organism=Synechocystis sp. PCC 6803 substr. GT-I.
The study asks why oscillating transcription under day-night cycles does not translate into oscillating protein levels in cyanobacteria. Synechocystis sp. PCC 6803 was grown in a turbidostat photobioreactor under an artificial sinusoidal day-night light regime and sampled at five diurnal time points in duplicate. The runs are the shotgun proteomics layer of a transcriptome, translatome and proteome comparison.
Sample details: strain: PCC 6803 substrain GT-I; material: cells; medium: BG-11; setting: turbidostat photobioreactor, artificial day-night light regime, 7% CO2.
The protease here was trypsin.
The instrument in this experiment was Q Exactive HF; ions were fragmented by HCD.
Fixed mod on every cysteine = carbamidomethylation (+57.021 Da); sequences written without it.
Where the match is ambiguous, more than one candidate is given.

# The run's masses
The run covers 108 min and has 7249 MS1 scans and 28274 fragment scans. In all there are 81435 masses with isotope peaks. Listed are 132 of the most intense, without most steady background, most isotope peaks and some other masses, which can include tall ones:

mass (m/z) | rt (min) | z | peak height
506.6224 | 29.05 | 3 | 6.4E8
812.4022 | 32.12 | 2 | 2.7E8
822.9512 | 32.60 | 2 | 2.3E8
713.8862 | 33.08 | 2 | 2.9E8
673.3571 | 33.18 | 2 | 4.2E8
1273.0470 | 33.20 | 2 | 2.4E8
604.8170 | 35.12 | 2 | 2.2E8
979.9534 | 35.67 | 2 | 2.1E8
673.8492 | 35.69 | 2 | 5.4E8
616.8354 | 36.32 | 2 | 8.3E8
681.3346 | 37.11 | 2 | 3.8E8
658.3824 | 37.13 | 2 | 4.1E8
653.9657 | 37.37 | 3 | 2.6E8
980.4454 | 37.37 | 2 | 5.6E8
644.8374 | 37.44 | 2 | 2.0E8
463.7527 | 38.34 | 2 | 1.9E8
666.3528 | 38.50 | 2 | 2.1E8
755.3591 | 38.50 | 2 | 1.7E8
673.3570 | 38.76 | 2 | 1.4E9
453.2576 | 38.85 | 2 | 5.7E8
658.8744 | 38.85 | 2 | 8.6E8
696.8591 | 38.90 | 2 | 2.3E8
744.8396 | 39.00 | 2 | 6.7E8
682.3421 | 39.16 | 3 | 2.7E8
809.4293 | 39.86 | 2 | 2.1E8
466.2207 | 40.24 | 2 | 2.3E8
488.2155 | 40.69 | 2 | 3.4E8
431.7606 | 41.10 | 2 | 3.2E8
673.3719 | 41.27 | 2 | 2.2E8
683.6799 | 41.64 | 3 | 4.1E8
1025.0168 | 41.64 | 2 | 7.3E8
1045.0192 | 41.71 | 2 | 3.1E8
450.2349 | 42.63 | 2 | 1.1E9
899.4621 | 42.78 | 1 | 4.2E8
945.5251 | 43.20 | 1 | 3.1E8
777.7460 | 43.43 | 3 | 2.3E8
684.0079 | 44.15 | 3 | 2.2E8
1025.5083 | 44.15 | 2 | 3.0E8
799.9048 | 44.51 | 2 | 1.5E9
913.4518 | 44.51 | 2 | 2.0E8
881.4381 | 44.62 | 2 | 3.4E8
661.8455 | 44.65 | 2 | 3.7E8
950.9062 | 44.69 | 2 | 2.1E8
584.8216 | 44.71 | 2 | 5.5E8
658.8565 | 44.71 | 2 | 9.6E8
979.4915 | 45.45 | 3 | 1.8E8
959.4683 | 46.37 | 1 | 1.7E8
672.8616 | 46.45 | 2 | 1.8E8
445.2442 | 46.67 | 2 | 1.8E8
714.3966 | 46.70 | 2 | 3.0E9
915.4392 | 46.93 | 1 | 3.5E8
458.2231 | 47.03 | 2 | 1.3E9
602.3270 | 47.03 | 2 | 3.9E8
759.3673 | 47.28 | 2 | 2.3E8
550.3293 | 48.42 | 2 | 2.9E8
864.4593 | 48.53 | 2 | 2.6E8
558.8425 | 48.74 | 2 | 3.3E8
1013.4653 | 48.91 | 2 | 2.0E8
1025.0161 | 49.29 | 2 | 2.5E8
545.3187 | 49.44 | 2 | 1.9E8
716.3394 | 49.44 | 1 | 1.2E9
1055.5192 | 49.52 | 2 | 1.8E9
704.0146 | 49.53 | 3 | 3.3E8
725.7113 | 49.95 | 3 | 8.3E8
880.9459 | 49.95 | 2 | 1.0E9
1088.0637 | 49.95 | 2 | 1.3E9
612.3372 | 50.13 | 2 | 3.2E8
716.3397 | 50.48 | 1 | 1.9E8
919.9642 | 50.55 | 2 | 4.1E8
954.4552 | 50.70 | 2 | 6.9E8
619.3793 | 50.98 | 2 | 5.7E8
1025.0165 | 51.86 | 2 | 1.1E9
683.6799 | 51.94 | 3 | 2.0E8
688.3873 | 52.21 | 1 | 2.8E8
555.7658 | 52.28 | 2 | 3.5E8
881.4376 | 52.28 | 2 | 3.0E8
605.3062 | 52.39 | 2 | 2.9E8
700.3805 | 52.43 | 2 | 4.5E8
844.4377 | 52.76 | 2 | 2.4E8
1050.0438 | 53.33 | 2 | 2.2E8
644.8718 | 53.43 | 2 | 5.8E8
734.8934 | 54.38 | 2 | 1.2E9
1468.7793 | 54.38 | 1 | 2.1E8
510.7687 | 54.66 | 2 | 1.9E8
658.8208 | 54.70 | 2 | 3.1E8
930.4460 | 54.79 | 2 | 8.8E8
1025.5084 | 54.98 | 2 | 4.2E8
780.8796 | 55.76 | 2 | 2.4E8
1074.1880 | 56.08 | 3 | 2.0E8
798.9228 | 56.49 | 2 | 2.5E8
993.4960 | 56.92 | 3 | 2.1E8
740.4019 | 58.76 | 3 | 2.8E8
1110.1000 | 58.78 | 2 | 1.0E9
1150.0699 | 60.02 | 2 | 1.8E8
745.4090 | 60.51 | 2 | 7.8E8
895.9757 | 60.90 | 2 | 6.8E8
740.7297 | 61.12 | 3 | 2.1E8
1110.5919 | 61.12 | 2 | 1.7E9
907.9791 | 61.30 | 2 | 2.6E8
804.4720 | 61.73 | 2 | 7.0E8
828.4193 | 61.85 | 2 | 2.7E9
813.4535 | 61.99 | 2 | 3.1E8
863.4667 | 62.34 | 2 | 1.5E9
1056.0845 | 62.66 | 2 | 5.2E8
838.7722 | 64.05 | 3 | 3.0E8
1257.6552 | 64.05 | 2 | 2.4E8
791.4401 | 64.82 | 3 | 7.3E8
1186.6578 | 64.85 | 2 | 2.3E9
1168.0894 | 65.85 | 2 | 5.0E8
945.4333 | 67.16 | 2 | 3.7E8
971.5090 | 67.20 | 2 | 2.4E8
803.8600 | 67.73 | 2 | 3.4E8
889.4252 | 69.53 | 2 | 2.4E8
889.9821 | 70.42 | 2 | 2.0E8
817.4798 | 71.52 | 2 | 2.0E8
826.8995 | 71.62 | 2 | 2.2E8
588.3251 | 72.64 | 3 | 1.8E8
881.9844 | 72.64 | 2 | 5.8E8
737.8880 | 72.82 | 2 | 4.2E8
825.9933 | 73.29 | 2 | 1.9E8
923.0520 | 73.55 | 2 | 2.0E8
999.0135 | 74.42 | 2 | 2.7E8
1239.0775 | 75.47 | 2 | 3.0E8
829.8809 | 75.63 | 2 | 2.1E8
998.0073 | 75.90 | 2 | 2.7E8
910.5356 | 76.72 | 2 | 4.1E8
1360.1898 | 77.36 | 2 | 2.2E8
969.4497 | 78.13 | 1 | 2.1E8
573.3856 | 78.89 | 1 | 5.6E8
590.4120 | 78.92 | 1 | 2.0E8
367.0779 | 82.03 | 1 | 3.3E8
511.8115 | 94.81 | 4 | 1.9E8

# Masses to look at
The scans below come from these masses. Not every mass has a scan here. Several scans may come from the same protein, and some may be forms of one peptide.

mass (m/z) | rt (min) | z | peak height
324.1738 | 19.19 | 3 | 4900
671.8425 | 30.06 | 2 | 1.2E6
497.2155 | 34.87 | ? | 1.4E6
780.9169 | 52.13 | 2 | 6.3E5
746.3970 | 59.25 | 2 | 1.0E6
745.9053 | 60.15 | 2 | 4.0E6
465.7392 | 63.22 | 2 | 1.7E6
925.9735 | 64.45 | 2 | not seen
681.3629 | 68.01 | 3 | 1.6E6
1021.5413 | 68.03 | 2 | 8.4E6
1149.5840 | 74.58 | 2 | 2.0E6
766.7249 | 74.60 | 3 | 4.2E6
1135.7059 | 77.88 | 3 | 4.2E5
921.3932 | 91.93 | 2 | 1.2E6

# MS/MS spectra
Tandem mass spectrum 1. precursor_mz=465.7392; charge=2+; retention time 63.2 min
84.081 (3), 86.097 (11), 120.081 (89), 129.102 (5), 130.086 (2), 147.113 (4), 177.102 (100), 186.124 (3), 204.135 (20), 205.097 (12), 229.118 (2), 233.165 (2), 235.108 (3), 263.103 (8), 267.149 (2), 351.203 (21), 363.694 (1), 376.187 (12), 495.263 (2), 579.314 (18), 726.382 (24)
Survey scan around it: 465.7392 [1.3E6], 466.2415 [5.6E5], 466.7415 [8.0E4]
Peaks accounted for: 147.113 is y1 | 204.135 is y2 | 351.203 is y3 | 579.314 is y5 | 726.382 is y6 | 363.694 is y6^2 | 205.097 is b2 | 129.102 is y1-H2O | 130.086 is y1-NH3 | 186.124 is y2-H2O | 177.102 is a2 | 229.118 is internal DL | 235.108 is internal FD-CO | 263.103 is internal FD | 376.187 is internal FDL | 84.081 is immonium K-NH3 | 86.097 is immonium L/I | 120.081 is immonium F
Putative peptide: GFFDLFGK (99%)
From: Peptide methionine sulfoxide reductase MsrA 1 (msrA1, P72622)

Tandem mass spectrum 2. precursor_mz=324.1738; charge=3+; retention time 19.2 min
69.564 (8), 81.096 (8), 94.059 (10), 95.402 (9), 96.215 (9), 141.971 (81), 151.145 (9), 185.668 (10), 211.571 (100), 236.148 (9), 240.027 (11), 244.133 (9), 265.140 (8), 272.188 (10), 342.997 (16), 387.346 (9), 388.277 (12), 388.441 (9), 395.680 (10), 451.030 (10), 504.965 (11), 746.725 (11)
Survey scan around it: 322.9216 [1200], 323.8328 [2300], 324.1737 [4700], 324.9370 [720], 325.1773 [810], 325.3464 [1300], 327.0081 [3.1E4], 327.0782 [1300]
Peaks accounted for: 244.133 is y4^2
Putative peptide: ANGQISPQR (55%)
From: 15-cis-phytoene synthase (crtB, P37294), if the peptide is right

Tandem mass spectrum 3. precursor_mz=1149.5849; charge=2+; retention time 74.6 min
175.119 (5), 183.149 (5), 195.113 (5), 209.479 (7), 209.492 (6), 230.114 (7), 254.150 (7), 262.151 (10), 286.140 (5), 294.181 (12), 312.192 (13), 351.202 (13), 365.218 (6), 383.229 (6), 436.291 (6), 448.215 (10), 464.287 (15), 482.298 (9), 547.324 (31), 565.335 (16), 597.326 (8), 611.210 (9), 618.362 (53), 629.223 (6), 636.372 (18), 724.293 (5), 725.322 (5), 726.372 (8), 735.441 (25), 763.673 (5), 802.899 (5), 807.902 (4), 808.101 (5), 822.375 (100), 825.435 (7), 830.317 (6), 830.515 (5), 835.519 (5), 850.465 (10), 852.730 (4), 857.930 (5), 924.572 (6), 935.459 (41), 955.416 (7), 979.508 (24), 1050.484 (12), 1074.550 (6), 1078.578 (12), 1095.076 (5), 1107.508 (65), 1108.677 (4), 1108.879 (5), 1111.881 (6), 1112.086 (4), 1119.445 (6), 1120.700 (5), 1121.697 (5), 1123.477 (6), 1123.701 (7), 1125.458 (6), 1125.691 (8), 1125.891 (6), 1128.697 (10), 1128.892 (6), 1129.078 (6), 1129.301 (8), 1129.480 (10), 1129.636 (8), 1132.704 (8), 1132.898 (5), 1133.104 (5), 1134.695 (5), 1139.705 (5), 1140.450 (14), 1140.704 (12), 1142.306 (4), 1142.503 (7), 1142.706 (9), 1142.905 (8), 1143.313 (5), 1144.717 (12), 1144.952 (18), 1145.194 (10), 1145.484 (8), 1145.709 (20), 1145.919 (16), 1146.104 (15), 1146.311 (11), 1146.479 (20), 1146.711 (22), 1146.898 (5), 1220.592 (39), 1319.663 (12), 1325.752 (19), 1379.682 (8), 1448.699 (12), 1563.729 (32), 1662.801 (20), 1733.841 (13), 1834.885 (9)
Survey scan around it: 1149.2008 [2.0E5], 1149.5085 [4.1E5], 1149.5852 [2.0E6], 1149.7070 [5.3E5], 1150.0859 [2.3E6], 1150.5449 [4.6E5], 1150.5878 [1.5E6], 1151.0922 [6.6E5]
Peaks accounted for: 175.119 is y1 | 262.151 is y2 | 448.215 is y4 | 725.322 is y7 | 822.375 is y8 | 935.459 is y9 | 1050.484 is y10 | 1107.508 is y11 | 1220.592 is y12 | 1319.663 is y13 | 1448.699 is y14 | 1563.729 is y15 | 1662.801 is y16 | 1733.841 is y17 | 1834.885 is y18 | 254.150 is b3 | 351.202 is b4 | 464.287 is b5 | 565.335 is b6 | 636.372 is b7 | 735.441 is b8 | 850.465 is b9 | 979.508 is b10 | 1078.578 is b11 | 547.324 is b6-H2O | 618.362 is b7-H2O | 436.291 is a5 | 286.140 is internal AVD | 294.181 is internal PLT-H2O | 312.192 is internal PLT | 383.229 is internal APLT | 482.298 is internal PLTAV | 597.326 is internal PLTAVD
Putative peptide: [Delta:H(2)C(2)]-VGAPLTAVDEVLGDLPGGYGESR (90%)
From: Sll0185 protein (sll0185, Q55770)

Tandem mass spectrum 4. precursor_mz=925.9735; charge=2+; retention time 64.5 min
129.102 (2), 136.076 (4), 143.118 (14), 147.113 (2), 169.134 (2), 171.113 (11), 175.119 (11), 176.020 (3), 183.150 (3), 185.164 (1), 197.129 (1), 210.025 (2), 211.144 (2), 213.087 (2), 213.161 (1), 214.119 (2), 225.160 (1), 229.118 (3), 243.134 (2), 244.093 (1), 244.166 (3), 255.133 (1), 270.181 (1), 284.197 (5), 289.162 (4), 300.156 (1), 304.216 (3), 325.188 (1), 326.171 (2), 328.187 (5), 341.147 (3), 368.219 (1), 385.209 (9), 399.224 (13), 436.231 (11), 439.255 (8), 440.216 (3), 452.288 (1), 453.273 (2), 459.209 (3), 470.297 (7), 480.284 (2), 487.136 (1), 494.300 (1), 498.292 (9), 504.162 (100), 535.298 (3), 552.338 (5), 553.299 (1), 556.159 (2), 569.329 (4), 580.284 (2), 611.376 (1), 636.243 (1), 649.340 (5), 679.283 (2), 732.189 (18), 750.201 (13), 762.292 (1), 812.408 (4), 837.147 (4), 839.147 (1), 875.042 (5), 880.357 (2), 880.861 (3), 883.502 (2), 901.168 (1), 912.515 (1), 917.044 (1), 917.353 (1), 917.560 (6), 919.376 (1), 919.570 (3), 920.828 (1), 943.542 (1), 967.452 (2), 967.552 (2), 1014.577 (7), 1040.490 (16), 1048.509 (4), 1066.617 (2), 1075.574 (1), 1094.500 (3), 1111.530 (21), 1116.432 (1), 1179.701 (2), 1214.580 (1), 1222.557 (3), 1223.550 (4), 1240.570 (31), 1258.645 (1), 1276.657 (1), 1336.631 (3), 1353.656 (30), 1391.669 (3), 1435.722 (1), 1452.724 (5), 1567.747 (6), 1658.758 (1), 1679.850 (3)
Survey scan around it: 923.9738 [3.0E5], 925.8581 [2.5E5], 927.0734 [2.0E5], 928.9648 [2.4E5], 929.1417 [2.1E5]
Peaks accounted for: 175.119 is y1 | 289.162 is y2 | 436.231 is y3 | 535.298 is y4 | 649.340 is y5 | 812.408 is y6 | 1040.490 is y8 | 1111.530 is y9 | 1240.570 is y10 | 1353.656 is y11 | 1452.724 is y12 | 1567.747 is y13 | 171.113 is b2 | 284.197 is b3 | 399.224 is b4 | 498.292 is b5 | 611.376 is b6 | 1094.500 is y9-NH3 | 1222.557 is y10-H2O | 1223.550 is y10-NH3 | 1336.631 is y11-NH3 | 480.284 is b5-H2O | 143.118 is a2 | 470.297 is a5 | 185.164 is internal VI-CO | 213.161 is internal VI | 214.119 is internal NV | 229.118 is internal LD | 243.134 is internal IE | 328.187 is internal LDV | 136.076 is immonium Y
Putative peptide: GILDVIEANNYNVFNR (99%)
From: 15-cis-phytoene synthase (crtB, P37294)

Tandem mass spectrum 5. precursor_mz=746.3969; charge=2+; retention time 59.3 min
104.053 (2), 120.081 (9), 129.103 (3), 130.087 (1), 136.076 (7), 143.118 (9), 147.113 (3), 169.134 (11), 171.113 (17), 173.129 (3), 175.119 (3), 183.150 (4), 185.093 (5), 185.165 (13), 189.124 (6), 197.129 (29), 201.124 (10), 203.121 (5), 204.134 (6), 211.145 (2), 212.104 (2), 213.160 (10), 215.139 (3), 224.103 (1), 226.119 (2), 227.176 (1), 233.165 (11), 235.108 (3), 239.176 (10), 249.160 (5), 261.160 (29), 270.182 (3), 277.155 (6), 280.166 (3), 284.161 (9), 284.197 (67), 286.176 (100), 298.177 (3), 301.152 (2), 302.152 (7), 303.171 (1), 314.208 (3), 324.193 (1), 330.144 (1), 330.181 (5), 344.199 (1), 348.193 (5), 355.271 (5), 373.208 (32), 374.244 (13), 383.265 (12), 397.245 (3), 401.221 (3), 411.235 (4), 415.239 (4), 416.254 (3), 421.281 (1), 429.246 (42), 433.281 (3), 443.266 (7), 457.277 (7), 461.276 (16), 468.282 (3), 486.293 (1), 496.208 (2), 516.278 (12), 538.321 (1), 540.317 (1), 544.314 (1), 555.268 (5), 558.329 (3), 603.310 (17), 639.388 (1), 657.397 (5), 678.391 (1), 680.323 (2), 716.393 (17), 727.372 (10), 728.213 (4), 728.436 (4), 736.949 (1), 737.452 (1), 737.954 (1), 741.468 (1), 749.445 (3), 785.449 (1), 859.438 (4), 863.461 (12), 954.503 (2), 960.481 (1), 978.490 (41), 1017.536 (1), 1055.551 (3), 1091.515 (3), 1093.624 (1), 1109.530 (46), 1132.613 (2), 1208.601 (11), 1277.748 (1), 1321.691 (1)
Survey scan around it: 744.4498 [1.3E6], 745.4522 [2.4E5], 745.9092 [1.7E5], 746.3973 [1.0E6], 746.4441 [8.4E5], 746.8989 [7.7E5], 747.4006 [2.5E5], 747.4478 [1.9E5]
Peaks accounted for: 147.113 is y1 | 204.134 is y2 | 429.246 is y5 | 516.278 is y6 | 603.310 is y7 | 716.393 is y8 | 863.461 is y9 | 978.490 is y10 | 1109.530 is y11 | 555.268 is y11^2 | 1208.601 is y12 | 1321.691 is y13 | 171.113 is b2 | 284.197 is b3 | 383.265 is b4 | 129.103 is y1-H2O | 130.087 is y1-NH3 | 960.481 is y10-H2O | 1091.515 is y11-H2O | 143.118 is a2 | 355.271 is a4 | 173.129 is internal LS-CO | 185.093 is internal SP | 185.165 is internal LV-CO | 201.124 is internal LS | 213.160 is internal LV | 226.119 is internal PGA | 227.176 is internal LL | 233.165 is internal FL-CO | 261.160 is internal FL | 330.181 is internal FLS-H2O | 344.199 is internal LVM | 348.193 is internal FLS | 104.053 is immonium M | 120.081 is immonium F
Putative peptide: GLLVMN[Deamidated]FLSSPGAGK (99%)
From: Hydrogenase maturation factor HypB (hypB, P74218)

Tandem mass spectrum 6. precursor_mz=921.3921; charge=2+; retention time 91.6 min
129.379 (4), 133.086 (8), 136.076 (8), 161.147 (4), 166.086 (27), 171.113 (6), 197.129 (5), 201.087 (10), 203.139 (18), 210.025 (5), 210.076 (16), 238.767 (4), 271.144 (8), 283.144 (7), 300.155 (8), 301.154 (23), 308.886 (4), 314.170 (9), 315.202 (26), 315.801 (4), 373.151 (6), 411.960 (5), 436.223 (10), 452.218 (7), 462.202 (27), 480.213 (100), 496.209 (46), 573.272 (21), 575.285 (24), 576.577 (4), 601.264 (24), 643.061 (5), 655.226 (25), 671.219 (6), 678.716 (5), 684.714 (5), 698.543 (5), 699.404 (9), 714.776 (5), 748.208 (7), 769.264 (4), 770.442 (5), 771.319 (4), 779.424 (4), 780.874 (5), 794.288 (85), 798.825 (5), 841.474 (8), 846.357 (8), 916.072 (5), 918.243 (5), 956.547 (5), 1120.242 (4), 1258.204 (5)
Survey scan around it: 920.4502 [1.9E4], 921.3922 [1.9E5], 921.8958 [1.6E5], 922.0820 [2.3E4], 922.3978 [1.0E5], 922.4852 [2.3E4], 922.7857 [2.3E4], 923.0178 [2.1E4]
Peaks accounted for: -
Putative peptide: unidentified

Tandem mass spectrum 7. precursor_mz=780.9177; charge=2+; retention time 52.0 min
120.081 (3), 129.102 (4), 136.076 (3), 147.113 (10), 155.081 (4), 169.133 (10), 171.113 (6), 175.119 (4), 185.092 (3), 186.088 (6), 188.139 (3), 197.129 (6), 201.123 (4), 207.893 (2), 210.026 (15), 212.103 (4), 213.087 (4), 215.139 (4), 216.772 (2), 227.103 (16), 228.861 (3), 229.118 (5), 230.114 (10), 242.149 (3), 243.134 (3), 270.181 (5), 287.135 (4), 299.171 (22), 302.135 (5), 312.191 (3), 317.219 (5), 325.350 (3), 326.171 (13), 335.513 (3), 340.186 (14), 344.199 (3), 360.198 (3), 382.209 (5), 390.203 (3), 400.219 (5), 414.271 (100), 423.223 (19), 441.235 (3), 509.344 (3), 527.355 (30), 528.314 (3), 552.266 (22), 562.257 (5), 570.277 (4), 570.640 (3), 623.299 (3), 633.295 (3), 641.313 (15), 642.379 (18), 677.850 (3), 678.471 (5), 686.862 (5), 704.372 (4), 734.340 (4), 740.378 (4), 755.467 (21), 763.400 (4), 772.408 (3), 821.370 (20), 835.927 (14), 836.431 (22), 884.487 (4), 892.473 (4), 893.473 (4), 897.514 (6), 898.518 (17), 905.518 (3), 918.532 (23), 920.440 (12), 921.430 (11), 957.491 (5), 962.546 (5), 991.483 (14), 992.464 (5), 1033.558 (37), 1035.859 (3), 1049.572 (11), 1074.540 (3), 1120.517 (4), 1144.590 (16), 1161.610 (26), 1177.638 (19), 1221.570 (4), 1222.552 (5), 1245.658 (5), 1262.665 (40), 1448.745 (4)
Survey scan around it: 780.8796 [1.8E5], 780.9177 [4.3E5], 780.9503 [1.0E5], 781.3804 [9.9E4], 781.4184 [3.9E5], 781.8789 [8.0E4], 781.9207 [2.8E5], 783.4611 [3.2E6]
Peaks accounted for: 147.113 is y1 | 317.219 is y3 | 414.271 is y4 | 527.355 is y5 | 642.379 is y6 | 755.467 is y7 | 918.532 is y8 | 1033.558 is y9 | 1161.610 is y10 | 1262.665 is y11 | 171.113 is b2 | 299.171 is b3 | 400.219 is b4 | 129.102 is y1-H2O | 1144.590 is y10-NH3 | 686.862 is y12-H2O^2 | 382.209 is b4-H2O | 772.408 is prec-NH3^2 | 155.081 is internal PG | 186.088 is internal GQ | 201.123 is internal LD-CO | 212.103 is internal QT-H2O | 229.118 is internal LD | 230.114 is internal QT | 287.135 is internal GQT | 326.171 is internal DLP | 136.076 is immonium Y
Putative peptide: LGQTQDYLDLPGLK (99%)
From: Peptide chain release factor 2 (prfB, P74476)
Looks chimeric with: VGIIGASGYGGIQLVR, charge 2, m/z 780.45; its peaks: 175.119 is y1 | 270.181 is b3 | 905.518 is y8 | 962.546 is y9 | 1049.572 is y10 | 1177.638 is y12

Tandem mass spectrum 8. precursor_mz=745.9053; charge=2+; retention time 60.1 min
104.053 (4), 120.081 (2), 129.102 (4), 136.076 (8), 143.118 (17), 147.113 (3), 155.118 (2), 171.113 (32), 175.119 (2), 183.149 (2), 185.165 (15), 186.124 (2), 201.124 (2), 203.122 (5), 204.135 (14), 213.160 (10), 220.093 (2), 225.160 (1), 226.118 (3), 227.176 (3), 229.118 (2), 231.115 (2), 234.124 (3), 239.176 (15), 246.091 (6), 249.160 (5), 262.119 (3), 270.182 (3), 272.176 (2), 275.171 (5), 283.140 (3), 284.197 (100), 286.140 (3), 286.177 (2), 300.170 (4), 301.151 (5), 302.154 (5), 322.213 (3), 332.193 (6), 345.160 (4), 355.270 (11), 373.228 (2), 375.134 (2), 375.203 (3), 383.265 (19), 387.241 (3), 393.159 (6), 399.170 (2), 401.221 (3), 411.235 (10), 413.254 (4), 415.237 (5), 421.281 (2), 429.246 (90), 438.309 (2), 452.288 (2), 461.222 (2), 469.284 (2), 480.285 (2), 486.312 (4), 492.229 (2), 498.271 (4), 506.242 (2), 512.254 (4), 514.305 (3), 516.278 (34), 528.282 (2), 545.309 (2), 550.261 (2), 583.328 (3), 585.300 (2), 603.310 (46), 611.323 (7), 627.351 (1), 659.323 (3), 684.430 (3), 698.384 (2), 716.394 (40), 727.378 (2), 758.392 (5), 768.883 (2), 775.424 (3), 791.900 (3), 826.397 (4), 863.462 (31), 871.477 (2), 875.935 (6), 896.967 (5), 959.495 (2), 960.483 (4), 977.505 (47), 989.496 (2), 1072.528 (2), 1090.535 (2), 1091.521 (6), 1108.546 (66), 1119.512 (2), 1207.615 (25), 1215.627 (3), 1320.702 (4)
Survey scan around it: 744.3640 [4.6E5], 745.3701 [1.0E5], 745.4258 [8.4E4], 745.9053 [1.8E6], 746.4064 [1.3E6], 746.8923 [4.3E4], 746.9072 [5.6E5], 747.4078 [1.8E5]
Relative to scan 5, the neutral mass is about 0.98 Da lighter. Recurring here: scan 5's b4, y1, y2, y5, y6, y7, y8 and y9. Shifted by that mass: scan 5's y10 to 977.505, y11 to 1108.546, y12 to 1207.615, y13 to 1320.702.
Peaks accounted for: 147.113 is y1 | 204.135 is y2 | 275.171 is y3 | 332.193 is y4 | 429.246 is y5 | 516.278 is y6 | 603.310 is y7 | 716.394 is y8 | 863.462 is y9 | 977.505 is y10 | 1108.546 is y11 | 1207.615 is y12 | 1320.702 is y13 | 171.113 is b2 | 284.197 is b3 | 383.265 is b4 | 514.305 is b5 | 775.424 is b7 | 129.102 is y1-H2O | 186.124 is y2-H2O | 498.271 is y6-H2O | 585.300 is y7-H2O | 698.384 is y8-H2O | 959.495 is y10-H2O | 960.483 is y10-NH3 | 1090.535 is y11-H2O | 1091.521 is y11-NH3 | 611.323 is b6-NH3 | 758.392 is b7-NH3 | 871.477 is b8-NH3 | 143.118 is a2 | 355.270 is a4 | 486.312 is a5 | 185.165 is internal LV-CO | 201.124 is internal LS | 203.122 is internal VM-CO | 213.160 is internal LV | 226.118 is internal PGA | 227.176 is internal LL | 231.115 is internal VM | 234.124 is internal NF-CO | 246.091 is internal MN | 262.119 is internal NF | 283.140 is internal PGAG | 345.160 is internal VMN | 375.203 is internal NFL | 393.159 is internal MNF | 492.229 is internal VMNF | 506.242 is internal MNFL | 104.053 is immonium M | 120.081 is immonium F
Putative peptide: GLLVMNFLSSPGAGK (99%)
From: Hydrogenase maturation factor HypB (hypB, P74218)

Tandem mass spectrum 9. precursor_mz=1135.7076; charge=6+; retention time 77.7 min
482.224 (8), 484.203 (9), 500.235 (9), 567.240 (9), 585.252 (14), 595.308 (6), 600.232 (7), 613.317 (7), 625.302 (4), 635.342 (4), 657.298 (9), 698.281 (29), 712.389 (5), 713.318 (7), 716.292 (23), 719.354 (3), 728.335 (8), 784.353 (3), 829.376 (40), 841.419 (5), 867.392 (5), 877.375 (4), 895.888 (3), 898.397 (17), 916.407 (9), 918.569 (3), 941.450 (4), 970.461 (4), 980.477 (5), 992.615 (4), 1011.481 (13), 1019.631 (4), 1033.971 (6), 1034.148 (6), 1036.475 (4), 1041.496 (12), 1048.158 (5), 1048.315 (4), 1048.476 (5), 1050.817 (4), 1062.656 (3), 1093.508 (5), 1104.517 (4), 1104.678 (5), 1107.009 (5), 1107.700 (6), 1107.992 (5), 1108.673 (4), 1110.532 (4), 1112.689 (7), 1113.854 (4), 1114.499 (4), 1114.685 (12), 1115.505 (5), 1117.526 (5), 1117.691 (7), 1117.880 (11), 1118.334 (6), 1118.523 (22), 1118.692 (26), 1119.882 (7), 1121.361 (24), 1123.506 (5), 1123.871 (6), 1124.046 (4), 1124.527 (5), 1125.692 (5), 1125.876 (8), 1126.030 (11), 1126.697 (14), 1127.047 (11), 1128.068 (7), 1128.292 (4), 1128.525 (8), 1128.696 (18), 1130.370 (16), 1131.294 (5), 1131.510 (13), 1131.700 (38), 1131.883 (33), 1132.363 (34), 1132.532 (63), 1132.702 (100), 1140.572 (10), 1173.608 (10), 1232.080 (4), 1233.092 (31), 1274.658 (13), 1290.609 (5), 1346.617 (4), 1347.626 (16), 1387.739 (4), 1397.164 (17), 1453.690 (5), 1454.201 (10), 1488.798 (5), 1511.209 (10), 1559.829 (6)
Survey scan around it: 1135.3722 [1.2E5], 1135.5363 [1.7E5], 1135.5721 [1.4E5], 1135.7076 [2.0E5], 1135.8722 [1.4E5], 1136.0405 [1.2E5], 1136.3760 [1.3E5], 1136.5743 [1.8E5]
Peaks accounted for: -
Putative peptide: unassigned

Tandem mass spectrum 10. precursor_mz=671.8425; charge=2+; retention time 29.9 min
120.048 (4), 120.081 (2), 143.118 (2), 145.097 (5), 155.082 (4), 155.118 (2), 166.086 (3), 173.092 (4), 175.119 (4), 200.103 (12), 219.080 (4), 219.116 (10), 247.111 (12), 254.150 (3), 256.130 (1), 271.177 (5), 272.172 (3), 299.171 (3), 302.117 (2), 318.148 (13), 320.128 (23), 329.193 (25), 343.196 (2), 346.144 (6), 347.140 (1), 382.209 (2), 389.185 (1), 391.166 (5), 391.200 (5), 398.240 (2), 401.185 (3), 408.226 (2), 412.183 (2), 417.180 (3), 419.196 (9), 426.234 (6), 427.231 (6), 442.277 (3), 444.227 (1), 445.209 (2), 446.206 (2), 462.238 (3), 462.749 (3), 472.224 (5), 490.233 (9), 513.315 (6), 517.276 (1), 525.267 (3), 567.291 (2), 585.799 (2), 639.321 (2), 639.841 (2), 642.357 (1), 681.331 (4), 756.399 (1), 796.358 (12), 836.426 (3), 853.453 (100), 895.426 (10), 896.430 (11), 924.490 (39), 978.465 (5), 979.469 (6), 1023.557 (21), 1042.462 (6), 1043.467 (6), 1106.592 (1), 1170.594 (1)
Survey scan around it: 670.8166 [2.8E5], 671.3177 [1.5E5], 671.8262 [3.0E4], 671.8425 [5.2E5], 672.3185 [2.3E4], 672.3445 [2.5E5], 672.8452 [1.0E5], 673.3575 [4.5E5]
Peaks accounted for: 175.119 is y1 | 329.193 is y3 | 442.277 is y4 | 513.315 is y5 | 642.357 is y6 | 756.399 is y7 | 853.453 is y8 | 427.231 is y8^2 | 924.490 is y9 | 462.749 is y9^2 | 1023.557 is y10 | 1170.594 is y11 | 585.799 is y11^2 | 173.092 is b2 | 320.128 is b3 | 419.196 is b4 | 490.233 is b5 | 836.426 is y8-NH3 | 1106.592 is y11-CH4SO | 155.082 is b2-H2O | 256.130 is b3-CH4SO | 302.117 is b3-H2O | 401.185 is b4-H2O | 426.234 is b5-CH4SO | 472.224 is b5-H2O | 145.097 is a2 | 391.200 is a4 | 462.238 is a5 | 639.841 is prec-CH4SO^2 | 219.080 is internal AM[Oxidation] | 219.116 is internal M[Oxidation]V-CO | 247.111 is internal M[Oxidation]V | 318.148 is internal AM[Oxidation]V | 382.209 is internal VAPN | 389.185 is internal AM[Oxidation]VA | 412.183 is internal APNE | 525.267 is internal PNEAL
Putative peptide: TAM[Oxidation]VAPNEALPGR (99%)
From: Peptide methionine sulfoxide reductase MsrA 1 (msrA1, P72622)
Looks chimeric with: AGAVM[Oxidation]VDNSSAFR, charge 2, m/z 670.82; its peaks: 200.103 is b3 | 299.171 is b4 | 446.206 is b5 | 567.291 is y5 | 681.331 is y6 | 796.358 is y7 | 895.426 is y8 | 1042.462 is y9

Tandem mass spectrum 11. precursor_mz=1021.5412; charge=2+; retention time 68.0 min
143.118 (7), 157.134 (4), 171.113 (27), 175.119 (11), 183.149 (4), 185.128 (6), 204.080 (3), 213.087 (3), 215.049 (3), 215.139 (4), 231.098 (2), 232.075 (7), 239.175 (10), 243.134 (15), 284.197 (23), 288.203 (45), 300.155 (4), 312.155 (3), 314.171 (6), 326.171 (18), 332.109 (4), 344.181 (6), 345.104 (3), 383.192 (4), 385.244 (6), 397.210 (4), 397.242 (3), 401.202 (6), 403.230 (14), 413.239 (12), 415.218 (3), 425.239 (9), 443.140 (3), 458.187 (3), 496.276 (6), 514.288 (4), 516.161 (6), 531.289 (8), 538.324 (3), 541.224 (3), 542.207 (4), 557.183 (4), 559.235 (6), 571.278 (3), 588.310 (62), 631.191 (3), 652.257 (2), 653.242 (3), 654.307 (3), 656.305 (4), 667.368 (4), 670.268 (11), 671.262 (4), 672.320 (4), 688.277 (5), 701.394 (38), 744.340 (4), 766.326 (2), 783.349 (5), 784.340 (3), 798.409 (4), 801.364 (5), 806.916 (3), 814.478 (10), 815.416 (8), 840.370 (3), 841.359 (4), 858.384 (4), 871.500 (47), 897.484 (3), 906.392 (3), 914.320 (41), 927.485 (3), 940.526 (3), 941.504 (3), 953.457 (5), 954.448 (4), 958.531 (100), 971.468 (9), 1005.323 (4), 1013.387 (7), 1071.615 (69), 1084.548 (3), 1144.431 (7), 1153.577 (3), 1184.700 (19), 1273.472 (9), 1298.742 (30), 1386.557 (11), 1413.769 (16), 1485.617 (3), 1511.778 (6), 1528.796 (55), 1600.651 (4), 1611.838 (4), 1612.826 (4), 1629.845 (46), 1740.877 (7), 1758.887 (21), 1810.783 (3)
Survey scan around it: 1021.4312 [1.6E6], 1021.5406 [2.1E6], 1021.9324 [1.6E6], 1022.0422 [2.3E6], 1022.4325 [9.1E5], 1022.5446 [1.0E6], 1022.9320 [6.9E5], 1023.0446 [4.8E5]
Peaks accounted for: 175.119 is y1 | 288.203 is y2 | 403.230 is y3 | 531.289 is y4 | 588.310 is y5 | 701.394 is y6 | 814.478 is y7 | 871.500 is y8 | 958.531 is y9 | 1071.615 is y10 | 1184.700 is y11 | 1298.742 is y12 | 1413.769 is y13 | 1528.796 is y14 | 1629.845 is y15 | 1758.887 is y16 | 171.113 is b2 | 284.197 is b3 | 413.239 is b4 | 514.288 is b5 | 744.340 is b7 | 858.384 is b8 | 971.468 is b9 | 1084.548 is b10 | 571.278 is y5-NH3 | 940.526 is y9-H2O | 941.504 is y9-NH3 | 1611.838 is y15-H2O | 1612.826 is y15-NH3 | 806.916 is y15-NH3^2 | 1740.877 is y16-H2O | 927.485 is y17-H2O^2 | 496.276 is b5-H2O | 840.370 is b8-H2O | 841.359 is b8-NH3 | 953.457 is b9-H2O | 954.448 is b9-NH3 | 1153.577 is b11-H2O | 143.118 is a2 | 385.244 is a4 | 157.134 is internal AI-CO | 185.128 is internal AI | 213.087 is internal ET-H2O | 215.139 is internal IE-CO | 231.098 is internal ET | 243.134 is internal IE | 314.171 is internal AIE | 326.171 is internal IET-H2O | 332.109 is internal TN[Deamidated]D | 344.181 is internal IET | 345.104 is internal N[Deamidated]DN | 415.218 is internal AIET | 458.187 is internal N[Deamidated]DNL
Putative peptide: VAIETN[Deamidated]DNLLSGLLGQDLR (99%)
From: Ferredoxin (slr0148, P74447)

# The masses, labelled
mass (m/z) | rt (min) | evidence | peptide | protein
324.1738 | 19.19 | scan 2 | ANGQISPQR (uncertain) | crtB, if the peptide is right
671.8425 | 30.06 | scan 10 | TAM[Oxidation]VAPNEALPGR | msrA1
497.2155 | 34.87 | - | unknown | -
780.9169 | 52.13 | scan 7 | LGQTQDYLDLPGLK | prfB
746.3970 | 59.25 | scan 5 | GLLVMN[Deamidated]FLSSPGAGK | hypB
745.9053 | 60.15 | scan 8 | GLLVMNFLSSPGAGK | hypB
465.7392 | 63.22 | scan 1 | GFFDLFGK | msrA1
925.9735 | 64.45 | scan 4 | GILDVIEANNYNVFNR | crtB
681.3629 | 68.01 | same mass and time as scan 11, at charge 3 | VAIETN[Deamidated]DNLLSGLLGQDLR | Ferredoxin (P74447)
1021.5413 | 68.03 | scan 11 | VAIETN[Deamidated]DNLLSGLLGQDLR | Ferredoxin (P74447)
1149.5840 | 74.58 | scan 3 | [Delta:H(2)C(2)]-VGAPLTAVDEVLGDLPGGYGESR | Sll0185 protein (Q55770)
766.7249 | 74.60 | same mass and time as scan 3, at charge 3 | [Delta:H(2)C(2)]-VGAPLTAVDEVLGDLPGGYGESR | Sll0185 protein (Q55770)
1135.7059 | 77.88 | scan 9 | unknown | -
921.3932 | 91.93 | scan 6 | unknown | -

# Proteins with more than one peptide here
- Scans 1 and 10: 2 peptides of Peptide methionine sulfoxide reductase MsrA 1 (msrA1, P72622). These scans cover residues 2-9 and 11-23 of its 222 residues.